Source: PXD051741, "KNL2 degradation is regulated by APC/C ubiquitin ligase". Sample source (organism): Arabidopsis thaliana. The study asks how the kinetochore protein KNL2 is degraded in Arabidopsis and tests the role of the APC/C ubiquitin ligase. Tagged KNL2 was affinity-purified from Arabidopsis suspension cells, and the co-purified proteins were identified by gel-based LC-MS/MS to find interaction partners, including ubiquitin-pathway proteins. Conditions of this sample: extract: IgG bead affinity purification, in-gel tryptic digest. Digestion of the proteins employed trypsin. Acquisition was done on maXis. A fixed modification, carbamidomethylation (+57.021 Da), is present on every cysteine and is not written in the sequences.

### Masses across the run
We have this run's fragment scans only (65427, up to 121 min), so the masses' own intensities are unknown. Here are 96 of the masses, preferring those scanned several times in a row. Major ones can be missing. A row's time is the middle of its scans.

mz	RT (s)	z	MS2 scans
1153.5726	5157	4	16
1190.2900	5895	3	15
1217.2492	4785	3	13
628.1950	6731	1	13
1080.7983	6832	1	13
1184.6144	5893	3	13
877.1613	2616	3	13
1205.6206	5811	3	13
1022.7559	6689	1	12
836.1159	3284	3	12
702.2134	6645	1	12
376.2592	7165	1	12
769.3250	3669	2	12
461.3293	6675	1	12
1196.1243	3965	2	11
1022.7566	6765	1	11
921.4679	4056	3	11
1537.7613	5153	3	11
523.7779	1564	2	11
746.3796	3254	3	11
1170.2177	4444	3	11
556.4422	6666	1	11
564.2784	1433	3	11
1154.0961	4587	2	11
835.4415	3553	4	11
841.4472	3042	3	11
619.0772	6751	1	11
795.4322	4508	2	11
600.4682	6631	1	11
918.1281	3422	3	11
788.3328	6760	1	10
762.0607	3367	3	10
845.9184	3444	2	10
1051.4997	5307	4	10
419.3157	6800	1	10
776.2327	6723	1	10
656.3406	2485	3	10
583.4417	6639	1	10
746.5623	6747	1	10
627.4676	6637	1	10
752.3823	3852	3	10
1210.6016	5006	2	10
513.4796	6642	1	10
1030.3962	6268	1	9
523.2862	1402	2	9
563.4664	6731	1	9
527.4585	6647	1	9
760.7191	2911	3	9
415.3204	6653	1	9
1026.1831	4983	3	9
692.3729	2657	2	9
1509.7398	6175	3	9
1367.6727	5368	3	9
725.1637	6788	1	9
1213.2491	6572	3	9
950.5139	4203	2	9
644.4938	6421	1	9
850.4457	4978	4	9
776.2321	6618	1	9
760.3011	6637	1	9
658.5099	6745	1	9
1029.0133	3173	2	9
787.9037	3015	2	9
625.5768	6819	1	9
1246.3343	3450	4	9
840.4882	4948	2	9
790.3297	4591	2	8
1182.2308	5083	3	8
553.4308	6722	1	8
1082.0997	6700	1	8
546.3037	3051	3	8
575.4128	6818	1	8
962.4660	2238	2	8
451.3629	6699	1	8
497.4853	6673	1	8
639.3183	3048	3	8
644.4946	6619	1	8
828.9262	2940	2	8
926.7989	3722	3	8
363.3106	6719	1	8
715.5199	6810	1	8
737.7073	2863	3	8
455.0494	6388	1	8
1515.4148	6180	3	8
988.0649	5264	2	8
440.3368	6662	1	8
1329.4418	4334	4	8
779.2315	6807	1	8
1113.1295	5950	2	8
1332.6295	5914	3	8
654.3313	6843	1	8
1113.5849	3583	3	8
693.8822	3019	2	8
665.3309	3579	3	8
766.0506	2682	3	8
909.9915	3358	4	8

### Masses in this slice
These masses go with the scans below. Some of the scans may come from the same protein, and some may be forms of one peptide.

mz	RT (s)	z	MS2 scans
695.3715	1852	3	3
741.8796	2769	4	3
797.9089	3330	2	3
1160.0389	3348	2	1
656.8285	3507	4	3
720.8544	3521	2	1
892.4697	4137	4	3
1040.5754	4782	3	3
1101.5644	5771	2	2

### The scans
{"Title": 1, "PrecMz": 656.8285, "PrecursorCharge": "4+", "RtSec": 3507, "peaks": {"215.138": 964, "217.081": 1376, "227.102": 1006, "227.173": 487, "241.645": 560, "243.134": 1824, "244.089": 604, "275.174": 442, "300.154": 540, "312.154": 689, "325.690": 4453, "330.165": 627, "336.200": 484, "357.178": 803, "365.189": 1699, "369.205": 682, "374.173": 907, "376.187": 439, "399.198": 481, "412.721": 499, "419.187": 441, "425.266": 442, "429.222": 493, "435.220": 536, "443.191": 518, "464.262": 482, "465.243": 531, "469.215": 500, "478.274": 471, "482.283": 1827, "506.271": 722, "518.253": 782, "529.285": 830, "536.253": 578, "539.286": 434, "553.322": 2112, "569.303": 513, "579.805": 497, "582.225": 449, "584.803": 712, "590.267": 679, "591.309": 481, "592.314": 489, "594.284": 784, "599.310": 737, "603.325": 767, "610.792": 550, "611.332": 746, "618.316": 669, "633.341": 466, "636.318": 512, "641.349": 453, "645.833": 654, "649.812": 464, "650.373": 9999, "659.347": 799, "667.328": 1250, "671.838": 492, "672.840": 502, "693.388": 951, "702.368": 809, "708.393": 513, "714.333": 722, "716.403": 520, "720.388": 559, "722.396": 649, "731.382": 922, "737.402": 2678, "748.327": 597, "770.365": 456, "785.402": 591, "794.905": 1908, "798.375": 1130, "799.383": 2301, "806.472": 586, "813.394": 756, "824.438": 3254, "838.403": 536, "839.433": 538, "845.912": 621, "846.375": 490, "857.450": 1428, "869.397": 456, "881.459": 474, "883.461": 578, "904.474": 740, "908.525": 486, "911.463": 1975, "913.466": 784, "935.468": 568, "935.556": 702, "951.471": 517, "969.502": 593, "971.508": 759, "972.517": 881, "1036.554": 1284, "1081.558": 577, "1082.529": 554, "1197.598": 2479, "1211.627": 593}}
Sequence: SELENMLVQHVFPEFSSPAGHLR
Confidence: confident, 99%
Source protein: Importin beta-like SAD2 homolog (At3g59020, F4J738)
Peak annotations:
| m/z | ion |
|---|---|
| 217.081 | b2 |
| 241.645 | y4(2+) |
| 312.154 | b3-H2O |
| 325.690 | y6(2+) |
| 330.165 | b3 |
| 357.178 | int. LEN |
| 369.205 | y7(2+) |
| 374.173 | int. FPE |
| 412.721 | y8(2+) |
| 425.266 | y3 |
| 464.262 | int. VQHV |
| 478.274 | int. LVQH |
| 482.283 | y4 |
| 553.322 | y5 |
| 599.310 | y11(2+) |
| 633.341 | y6-NH3 |
| 650.373 | y6 |
| 672.840 | y12(2+) |
| 720.388 | y7-NH3 |
| 737.402 | y7 |
| 824.438 | y8 |
| 904.474 | y16(2+) |
| 971.508 | y9 |
| 972.517 | y9 isotope |
| 1082.529 | y10-H2O |
| 1197.598 | y11 |

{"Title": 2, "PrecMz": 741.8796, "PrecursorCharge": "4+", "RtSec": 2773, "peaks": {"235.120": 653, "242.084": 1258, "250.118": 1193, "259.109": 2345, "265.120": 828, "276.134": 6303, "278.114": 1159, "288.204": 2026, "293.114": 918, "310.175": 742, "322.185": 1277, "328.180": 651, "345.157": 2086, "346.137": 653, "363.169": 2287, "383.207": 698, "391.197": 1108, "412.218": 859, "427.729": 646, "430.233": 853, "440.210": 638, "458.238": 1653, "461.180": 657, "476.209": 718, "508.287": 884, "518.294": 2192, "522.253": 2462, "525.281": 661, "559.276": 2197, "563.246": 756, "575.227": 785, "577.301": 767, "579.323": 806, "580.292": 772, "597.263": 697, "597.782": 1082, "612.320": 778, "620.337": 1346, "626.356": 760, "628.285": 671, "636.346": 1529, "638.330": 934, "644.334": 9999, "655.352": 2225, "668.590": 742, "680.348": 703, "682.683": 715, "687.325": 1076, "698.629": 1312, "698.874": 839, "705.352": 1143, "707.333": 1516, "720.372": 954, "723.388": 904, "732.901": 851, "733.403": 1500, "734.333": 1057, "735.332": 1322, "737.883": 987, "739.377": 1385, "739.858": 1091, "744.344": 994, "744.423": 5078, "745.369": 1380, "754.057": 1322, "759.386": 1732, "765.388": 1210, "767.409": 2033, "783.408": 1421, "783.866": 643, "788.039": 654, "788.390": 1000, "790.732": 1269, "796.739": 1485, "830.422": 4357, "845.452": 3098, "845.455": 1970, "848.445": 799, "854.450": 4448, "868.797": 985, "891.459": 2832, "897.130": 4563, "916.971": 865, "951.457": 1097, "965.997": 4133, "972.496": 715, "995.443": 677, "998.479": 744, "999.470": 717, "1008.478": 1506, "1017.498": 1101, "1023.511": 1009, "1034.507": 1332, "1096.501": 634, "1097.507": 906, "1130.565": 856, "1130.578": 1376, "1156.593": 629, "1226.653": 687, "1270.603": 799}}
Sequence: FQSLTQTLDPHYHGLASTIAQHTELR
Confidence: confident, 99%
Source protein: Importin beta-like SAD2 homolog (At3g59020, F4J738)
Peak annotations:
| m/z | ion |
|---|---|
| 235.120 | int. PH |
| 259.109 | b2-NH3 |
| 276.134 | b2 |
| 288.204 | y2 |
| 328.180 | y5(2+) |
| 345.157 | b3-H2O |
| 346.137 | b3-NH3 |
| 363.169 | b3 |
| 383.207 | y6-H2O(2+) |
| 427.729 | y7(2+) |
| 430.233 | int. QSLT |
| 458.238 | b4-H2O |
| 518.294 | y4 |
| 577.301 | b5 |
| 580.292 | b15(3+) |
| 638.330 | y5-NH3 |
| 644.334 | y17(3+) |
| 655.352 | y5 |
| 682.683 | y18(3+) |
| 698.874 | y13(2+) |
| 705.352 | b6 |
| 720.372 | y19(3+) |
| 754.057 | y20(3+) |
| 767.409 | y14(2+) |
| 783.408 | y6 |
| 788.390 | b7-H2O |
| 796.739 | y21(3+) |
| 830.422 | y22(3+) |
| 854.450 | y7 |
| 897.130 | y24(3+) |
| 965.997 | y17(2+) |
| 1017.498 | b9-NH3 |
| 1023.511 | y18(2+) |
| 1034.507 | b9 |
| 1130.578 | y20(2+) |
| 1226.653 | y11 |

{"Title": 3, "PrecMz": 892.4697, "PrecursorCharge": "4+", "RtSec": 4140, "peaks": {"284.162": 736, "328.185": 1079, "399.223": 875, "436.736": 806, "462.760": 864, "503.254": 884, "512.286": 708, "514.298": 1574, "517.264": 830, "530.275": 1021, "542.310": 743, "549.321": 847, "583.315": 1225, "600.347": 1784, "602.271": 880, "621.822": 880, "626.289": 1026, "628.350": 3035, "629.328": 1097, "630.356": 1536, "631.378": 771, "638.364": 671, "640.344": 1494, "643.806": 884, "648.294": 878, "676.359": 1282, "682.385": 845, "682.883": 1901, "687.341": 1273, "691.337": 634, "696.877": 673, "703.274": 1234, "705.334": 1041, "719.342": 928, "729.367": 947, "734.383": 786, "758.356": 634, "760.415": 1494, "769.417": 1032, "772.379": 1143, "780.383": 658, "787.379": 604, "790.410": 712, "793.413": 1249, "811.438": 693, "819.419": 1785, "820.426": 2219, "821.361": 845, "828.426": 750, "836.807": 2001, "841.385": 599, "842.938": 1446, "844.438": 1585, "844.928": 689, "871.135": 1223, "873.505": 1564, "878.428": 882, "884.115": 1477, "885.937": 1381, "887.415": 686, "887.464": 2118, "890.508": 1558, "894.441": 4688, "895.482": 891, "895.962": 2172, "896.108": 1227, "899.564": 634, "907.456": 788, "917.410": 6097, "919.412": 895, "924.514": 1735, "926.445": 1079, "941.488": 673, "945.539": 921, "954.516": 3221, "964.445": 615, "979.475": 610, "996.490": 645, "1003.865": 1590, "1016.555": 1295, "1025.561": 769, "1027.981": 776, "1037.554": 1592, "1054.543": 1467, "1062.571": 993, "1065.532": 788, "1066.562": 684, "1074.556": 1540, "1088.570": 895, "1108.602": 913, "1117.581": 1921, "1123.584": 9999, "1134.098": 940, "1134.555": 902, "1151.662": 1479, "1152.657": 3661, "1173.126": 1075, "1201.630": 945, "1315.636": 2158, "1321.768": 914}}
Sequence: VVEETFPHLLNIFNNLVHVENPSLEVADHIK
Confidence: confident, 99%
Source protein: Importin beta-like SAD2 homolog (At3g59020, F4J738)
Peak annotations:
| m/z | ion |
|---|---|
| 328.185 | b3 |
| 462.760 | y8(2+) |
| 512.286 | y4 |
| 583.315 | y5 |
| 640.344 | b11(2+) |
| 676.359 | y12(2+) |
| 682.385 | y6 |
| 687.341 | b6-H2O |
| 696.877 | b12(2+) |
| 705.334 | b6 |
| 793.413 | y7-H2O |
| 811.438 | y7 |
| 820.426 | b21(3+) |
| 842.938 | y29(4+) |
| 924.514 | y8 |
| 1003.865 | y26(3+) |
| 1037.554 | y27(3+) |
| 1108.602 | y10 |
| 1123.584 | y29(3+) |
| 1173.126 | b20(2+) |
| 1201.630 | y21(2+) |

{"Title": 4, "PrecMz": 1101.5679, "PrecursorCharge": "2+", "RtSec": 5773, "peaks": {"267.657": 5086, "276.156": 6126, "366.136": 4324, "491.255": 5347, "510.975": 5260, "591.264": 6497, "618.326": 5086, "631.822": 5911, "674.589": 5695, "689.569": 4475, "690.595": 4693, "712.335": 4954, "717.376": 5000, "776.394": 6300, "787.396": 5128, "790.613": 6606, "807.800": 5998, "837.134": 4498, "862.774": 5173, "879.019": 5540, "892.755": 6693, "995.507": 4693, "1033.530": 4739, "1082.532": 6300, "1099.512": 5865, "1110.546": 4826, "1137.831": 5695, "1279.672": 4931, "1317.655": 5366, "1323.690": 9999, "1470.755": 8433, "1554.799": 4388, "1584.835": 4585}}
Sequence: FGIATEIFTLWFQMLQEK
Confidence: probable, 90%
Source protein: Importin beta-like SAD2 homolog (At3g59020, F4J738)
Peak annotations:
| m/z | ion |
|---|---|
| 276.156 | y2 |
| 776.394 | y6 |
| 1279.672 | b11 |
| 1323.690 | y10 |
| 1470.755 | y11 |
| 1554.799 | b13 |

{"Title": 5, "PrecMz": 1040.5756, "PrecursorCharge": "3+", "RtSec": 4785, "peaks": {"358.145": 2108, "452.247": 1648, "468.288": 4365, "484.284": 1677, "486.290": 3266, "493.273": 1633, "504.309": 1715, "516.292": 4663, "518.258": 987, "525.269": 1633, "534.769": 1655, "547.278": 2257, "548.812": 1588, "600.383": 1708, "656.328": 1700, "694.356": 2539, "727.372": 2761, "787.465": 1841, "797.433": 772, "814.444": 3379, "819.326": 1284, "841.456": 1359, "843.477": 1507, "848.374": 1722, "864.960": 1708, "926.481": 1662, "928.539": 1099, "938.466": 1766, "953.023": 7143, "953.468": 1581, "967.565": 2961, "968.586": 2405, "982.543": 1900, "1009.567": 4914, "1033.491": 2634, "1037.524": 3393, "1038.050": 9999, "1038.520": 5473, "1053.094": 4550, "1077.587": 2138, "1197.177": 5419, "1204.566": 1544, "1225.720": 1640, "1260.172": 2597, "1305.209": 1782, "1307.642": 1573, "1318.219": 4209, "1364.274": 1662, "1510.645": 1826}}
Sequence: AISTILESISSLPHLYGQIEPQLLPIMR
Confidence: probable, 90%
Source protein: Importin beta-like SAD2 homolog (At3g59020, F4J738)
Peak annotations:
| m/z | ion |
|---|---|
| 468.288 | b5-H2O |
| 484.284 | y8(2+) |
| 486.290 | b5 |
| 516.292 | y4 |
| 548.812 | y9(2+) |
| 797.433 | b8-H2O |
| 928.539 | b9 |
| 953.023 | y16(2+) |
| 967.565 | y8 |
| 1009.567 | y17(2+) |
| 1053.094 | y18(2+) |

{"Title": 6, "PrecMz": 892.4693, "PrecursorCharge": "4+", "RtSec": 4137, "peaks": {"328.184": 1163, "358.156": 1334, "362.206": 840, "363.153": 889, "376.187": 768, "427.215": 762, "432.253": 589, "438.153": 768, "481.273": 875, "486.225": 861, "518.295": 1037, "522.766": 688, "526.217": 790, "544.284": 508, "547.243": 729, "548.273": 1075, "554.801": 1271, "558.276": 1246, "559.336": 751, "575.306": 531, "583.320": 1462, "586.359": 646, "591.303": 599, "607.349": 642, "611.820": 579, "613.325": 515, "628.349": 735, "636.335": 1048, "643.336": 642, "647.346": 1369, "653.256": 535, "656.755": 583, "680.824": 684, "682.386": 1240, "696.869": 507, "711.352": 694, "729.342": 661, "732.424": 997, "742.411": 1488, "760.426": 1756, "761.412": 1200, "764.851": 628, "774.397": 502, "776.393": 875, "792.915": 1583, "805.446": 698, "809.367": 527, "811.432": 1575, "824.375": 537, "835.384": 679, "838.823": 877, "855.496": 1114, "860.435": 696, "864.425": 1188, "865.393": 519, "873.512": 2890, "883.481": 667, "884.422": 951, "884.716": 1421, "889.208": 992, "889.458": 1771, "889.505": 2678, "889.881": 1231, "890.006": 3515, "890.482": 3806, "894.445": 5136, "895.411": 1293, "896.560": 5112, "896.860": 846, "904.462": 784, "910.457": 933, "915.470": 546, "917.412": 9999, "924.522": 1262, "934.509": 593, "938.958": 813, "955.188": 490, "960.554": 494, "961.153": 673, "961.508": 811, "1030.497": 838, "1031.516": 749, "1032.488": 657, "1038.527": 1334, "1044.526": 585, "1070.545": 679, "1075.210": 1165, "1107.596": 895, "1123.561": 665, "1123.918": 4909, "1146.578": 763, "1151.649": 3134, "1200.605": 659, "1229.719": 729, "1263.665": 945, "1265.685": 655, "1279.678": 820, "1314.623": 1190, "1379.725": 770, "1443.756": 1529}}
Same precursor as scan 3 and at about the same time. Shared peaks include scan 3's b3, b12(2+), y5, y6, y7, y8 and y29(3+).
Sequence: VVEETFPHLLNIFNNLVHVENPSLEVADHIK
Confidence: probable, 90%
Source protein: Importin beta-like SAD2 homolog (At3g59020, F4J738)
Peak annotations:
| m/z | ion |
|---|---|
| 328.184 | b3 |
| 554.801 | y10(2+) |
| 558.276 | b5 |
| 583.320 | y5 |
| 611.820 | y11(2+) |
| 682.386 | y6 |
| 696.869 | b12(2+) |
| 761.412 | b13-H2O(2+) |
| 811.432 | y7 |
| 924.522 | y8 |
| 1123.561 | y29(3+) |
| 1279.678 | b11 |

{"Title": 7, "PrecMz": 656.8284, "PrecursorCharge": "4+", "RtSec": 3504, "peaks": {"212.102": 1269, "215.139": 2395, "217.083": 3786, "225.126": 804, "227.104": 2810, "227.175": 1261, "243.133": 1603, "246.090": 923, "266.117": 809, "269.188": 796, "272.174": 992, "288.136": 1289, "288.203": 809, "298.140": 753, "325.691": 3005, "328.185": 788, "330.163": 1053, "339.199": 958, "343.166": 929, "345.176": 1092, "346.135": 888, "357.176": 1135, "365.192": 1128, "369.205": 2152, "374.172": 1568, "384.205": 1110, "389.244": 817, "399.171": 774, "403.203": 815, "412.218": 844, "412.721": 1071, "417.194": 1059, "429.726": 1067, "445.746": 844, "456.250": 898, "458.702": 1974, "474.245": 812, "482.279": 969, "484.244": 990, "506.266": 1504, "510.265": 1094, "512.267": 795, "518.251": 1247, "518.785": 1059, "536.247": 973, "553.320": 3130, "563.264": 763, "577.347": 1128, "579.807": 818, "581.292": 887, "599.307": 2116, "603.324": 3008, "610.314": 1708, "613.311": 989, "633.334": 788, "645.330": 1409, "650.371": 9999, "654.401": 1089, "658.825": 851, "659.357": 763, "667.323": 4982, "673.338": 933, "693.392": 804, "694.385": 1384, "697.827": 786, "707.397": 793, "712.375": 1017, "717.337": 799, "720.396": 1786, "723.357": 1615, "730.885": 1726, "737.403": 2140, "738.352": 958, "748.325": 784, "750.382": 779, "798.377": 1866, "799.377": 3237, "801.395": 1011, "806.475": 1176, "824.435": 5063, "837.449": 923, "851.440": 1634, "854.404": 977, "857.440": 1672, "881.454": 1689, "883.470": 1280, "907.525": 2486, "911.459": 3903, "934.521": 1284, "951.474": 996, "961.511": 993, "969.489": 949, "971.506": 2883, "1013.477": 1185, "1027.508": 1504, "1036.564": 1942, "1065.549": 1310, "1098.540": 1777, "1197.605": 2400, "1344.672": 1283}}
Same precursor as scan 1 and at about the same time. Recurring here: scan 1's y6(2+), y7, y7(2+), y8, y8(2+), y9, y11 and y11(2+).
Sequence: SELENMLVQHVFPEFSSPAGHLR
Confidence: confident, 99%
Source protein: Importin beta-like SAD2 homolog (At3g59020, F4J738)
Peak annotations:
| m/z | ion |
|---|---|
| 217.083 | b2 |
| 288.203 | y2 |
| 325.691 | y6(2+) |
| 330.163 | b3 |
| 357.176 | int. LEN |
| 365.192 | int. VQH |
| 369.205 | y7(2+) |
| 374.172 | int. FPE |
| 384.205 | int. HVF |
| 412.721 | y8(2+) |
| 482.279 | y4 |
| 553.320 | y5 |
| 599.307 | y11(2+) |
| 603.324 | y16(3+) |
| 633.334 | y6-NH3 |
| 650.371 | y6 |
| 737.403 | y7 |
| 799.377 | b7-H2O |
| 824.435 | y8 |
| 971.506 | y9 |
| 1027.508 | b18-H2O(2+) |
| 1197.605 | y11 |
| 1344.672 | y12 |

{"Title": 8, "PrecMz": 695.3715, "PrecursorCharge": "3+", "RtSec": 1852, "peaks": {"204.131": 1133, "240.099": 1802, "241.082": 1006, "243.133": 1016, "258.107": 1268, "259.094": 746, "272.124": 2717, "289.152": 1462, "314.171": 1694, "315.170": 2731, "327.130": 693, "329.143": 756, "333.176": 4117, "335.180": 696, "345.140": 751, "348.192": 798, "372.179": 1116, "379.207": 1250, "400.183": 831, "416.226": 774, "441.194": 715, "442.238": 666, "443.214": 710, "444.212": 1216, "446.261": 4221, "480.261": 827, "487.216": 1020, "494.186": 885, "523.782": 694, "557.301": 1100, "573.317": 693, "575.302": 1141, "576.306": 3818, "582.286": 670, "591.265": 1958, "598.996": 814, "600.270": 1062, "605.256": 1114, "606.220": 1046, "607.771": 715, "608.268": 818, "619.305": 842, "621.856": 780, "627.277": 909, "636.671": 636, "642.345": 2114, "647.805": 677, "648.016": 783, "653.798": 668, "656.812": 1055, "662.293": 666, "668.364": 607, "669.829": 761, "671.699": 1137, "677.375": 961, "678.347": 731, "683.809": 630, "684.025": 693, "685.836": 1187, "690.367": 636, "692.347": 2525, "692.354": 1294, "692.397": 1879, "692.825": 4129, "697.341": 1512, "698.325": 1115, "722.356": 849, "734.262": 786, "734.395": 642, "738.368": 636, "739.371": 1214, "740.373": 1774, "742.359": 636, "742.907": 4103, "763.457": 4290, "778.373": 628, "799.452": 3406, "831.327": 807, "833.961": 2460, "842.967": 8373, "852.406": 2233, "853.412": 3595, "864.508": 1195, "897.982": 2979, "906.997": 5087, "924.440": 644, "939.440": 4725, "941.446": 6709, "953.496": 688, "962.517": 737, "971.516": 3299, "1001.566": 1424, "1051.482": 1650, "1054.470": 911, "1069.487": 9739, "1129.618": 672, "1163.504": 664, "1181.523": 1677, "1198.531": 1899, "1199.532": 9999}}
Sequence: AAEQSLNQLQHTPQHLIR
Confidence: confident, 99%
Source protein: Importin beta-like SAD2 homolog (At3g59020, F4J738)
Peak annotations:
| m/z | ion |
|---|---|
| 272.124 | b3 |
| 327.130 | int. EQS-H2O |
| 345.140 | int. EQS |
| 379.207 | int. LQH |
| 400.183 | b4 |
| 487.216 | b5 |
| 582.286 | b6-H2O |
| 621.856 | y10(2+) |
| 648.016 | y16(3+) |
| 677.375 | y11-NH3(2+) |
| 734.395 | y12-NH3(2+) |
| 742.907 | y12(2+) |
| 763.457 | y6 |
| 799.452 | y13(2+) |
| 833.961 | y14-H2O(2+) |
| 842.967 | y14(2+) |
| 864.508 | y7 |
| 897.982 | y15-H2O(2+) |
| 906.997 | y15(2+) |
| 962.517 | y16-H2O(2+) |
| 971.516 | y16(2+) |
| 1001.566 | y8 |
| 1129.618 | y9 |

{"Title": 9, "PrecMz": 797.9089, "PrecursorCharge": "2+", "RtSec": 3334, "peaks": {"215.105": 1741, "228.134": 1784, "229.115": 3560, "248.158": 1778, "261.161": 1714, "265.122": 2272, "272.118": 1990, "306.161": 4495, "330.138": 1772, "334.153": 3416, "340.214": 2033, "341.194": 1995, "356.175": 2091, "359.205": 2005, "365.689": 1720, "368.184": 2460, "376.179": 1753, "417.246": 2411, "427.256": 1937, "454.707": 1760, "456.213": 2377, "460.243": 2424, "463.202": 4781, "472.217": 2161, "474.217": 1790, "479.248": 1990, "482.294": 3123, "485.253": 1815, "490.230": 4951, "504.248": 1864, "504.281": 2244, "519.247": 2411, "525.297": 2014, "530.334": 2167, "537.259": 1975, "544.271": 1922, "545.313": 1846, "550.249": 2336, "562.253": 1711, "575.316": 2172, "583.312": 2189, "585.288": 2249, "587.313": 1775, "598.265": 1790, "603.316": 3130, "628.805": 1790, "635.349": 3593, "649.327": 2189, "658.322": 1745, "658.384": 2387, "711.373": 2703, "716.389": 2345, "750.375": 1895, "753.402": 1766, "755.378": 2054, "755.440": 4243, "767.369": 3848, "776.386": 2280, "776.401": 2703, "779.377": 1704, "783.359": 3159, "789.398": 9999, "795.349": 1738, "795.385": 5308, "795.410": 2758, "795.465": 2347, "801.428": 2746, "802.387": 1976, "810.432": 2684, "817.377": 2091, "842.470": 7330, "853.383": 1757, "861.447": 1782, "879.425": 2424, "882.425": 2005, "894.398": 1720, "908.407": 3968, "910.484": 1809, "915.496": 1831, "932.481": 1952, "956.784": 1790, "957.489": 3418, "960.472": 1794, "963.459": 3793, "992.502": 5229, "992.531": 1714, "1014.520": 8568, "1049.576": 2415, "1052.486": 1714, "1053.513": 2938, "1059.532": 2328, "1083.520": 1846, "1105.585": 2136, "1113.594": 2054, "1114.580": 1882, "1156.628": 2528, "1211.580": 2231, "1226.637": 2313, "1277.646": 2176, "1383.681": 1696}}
Sequence: unassigned

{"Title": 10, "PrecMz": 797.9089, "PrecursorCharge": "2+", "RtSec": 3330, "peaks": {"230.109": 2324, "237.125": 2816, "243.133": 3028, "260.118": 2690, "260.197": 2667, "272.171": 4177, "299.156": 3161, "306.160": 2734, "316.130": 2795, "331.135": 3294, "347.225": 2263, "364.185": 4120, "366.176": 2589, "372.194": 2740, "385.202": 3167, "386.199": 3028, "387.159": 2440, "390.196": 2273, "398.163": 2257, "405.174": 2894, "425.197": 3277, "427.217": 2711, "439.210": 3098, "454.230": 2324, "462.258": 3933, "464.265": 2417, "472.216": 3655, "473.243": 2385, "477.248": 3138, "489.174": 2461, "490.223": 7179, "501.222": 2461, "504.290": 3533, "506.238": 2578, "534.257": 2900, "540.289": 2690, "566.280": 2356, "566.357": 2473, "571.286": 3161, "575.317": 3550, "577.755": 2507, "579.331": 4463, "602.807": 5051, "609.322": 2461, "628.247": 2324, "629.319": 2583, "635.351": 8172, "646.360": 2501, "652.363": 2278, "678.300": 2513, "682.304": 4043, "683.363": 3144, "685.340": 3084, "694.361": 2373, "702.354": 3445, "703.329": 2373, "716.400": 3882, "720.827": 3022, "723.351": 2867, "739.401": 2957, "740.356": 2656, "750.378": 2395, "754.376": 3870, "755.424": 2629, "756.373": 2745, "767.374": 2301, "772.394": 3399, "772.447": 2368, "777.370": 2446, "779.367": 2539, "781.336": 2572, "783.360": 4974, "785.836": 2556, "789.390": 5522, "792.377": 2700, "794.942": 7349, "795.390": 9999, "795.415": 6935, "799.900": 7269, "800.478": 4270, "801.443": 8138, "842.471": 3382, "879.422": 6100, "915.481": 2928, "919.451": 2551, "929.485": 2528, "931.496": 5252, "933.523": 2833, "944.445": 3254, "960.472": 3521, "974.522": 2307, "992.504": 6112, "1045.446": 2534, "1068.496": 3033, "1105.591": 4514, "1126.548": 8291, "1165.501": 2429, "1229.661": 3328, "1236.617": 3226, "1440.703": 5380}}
Sequence: [Delta:H(2)C(2)]-KGYDIIEDLYSPR
Confidence: likely, 80%
Competing matches: another sequence or form - unlikely, 20%
Source protein: Importin beta-like SAD2 homolog (At3g59020, F4J738), if the peptide is right
Peak annotations:
| m/z | ion |
|---|---|
| 272.171 | y2 |
| 472.216 | b4-H2O |
| 635.351 | y5 |
| 716.400 | b6 |
| 750.378 | y6 |
| 789.390 | parent-NH3(2+) |
| 879.422 | y7 |
| 960.472 | b8 |
| 992.504 | y8 |
| 1105.591 | y9 |
| 1236.617 | b10 |
| 1440.703 | y12 |

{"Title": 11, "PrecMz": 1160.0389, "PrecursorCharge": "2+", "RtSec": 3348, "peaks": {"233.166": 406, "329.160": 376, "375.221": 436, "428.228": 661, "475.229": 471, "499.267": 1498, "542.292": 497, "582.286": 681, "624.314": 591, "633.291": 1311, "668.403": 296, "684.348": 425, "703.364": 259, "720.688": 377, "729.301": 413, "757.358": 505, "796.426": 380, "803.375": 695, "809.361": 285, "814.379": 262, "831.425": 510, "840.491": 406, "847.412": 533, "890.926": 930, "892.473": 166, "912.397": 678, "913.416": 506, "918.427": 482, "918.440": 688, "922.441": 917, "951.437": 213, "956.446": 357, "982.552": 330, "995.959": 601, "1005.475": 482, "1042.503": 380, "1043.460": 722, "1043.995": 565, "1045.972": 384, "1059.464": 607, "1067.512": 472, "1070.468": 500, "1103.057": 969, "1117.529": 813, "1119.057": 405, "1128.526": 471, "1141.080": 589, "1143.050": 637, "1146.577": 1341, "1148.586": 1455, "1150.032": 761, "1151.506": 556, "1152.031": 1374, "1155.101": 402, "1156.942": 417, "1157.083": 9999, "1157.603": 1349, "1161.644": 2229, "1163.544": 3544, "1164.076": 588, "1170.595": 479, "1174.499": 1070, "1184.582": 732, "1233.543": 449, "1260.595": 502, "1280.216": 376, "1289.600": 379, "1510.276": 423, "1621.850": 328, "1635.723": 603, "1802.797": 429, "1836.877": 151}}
Sequence: AAWVAGQYANIDFSDQSNFSK
Confidence: confident, 99%
Source protein: Importin beta-like SAD2 homolog (At3g59020, F4J738)
Peak annotations:
| m/z | ion |
|---|---|
| 329.160 | b3 |
| 428.228 | b4 |
| 499.267 | b5 |
| 582.286 | y5 |
| 684.348 | b7 |
| 809.361 | y14-H2O(2+) |
| 847.412 | b8 |
| 912.397 | y8 |
| 918.440 | b9 |
| 995.959 | y18(2+) |
| 1059.464 | y9 |
| 1174.499 | y10 |
| 1260.595 | b12 |
| 1635.723 | y14 |
| 1802.797 | y16-H2O |

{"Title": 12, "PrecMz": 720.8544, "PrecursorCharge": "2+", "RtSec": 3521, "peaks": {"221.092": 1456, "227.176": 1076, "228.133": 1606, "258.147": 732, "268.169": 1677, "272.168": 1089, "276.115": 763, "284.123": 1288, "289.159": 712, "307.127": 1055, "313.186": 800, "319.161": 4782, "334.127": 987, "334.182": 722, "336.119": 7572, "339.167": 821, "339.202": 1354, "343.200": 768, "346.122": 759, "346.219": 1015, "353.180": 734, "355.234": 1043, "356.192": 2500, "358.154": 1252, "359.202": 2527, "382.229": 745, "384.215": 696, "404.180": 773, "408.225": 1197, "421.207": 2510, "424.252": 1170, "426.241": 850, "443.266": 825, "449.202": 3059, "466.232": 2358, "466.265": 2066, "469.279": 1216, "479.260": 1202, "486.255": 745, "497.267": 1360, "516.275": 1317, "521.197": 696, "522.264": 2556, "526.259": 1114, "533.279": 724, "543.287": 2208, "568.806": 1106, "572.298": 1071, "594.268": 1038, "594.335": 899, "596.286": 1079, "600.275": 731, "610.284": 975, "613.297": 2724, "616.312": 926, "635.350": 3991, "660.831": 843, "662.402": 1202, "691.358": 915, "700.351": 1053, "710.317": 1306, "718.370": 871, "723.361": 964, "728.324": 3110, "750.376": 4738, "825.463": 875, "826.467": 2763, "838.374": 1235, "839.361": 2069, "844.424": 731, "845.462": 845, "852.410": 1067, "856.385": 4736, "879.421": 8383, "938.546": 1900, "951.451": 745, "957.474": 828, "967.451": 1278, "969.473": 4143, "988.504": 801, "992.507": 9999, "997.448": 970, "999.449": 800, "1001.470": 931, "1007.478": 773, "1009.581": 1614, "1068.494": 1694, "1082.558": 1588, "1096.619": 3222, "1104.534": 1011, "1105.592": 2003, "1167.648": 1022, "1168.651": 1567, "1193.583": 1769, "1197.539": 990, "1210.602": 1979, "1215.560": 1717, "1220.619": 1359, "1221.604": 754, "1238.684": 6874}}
Sequence: GYDIIEDLYSPR
Confidence: confident, 99%
Source protein: Importin beta-like SAD2 homolog (At3g59020, F4J738)
Peak annotations:
| m/z | ion |
|---|---|
| 221.092 | b2 |
| 272.168 | y2 |
| 336.119 | b3 |
| 359.202 | y3 |
| 421.207 | a4 |
| 449.202 | b4 |
| 522.264 | y4 |
| 635.350 | y5 |
| 750.376 | y6 |
| 879.421 | y7 |
| 992.507 | y8 |
| 1105.592 | y9 |
| 1220.619 | y10 |

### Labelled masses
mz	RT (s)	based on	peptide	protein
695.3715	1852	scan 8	AAEQSLNQLQHTPQHLIR	At3g59020
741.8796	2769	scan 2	FQSLTQTLDPHYHGLASTIAQHTELR	At3g59020
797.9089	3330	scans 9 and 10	[Delta:H(2)C(2)]-KGYDIIEDLYSPR (uncertain)	At3g59020, if the peptide is right
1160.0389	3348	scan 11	AAWVAGQYANIDFSDQSNFSK	At3g59020
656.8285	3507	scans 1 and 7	SELENMLVQHVFPEFSSPAGHLR	At3g59020
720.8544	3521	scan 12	GYDIIEDLYSPR	At3g59020
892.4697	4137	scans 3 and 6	VVEETFPHLLNIFNNLVHVENPSLEVADHIK	At3g59020
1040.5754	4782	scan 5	AISTILESISSLPHLYGQIEPQLLPIMR	At3g59020
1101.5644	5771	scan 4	FGIATEIFTLWFQMLQEK	At3g59020

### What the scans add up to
- Scans 1, 2, 3, 4, 5, 6, 7, 8, 11 and 12: 8 peptides of Importin beta-like SAD2 homolog (At3g59020, F4J738). These scans cover residues 24-41, 168-198, 376-387, 455-477, 480-500, 617-644, 810-827 and 986-1011 of its 1030 residues. Scan 10 may belong here too.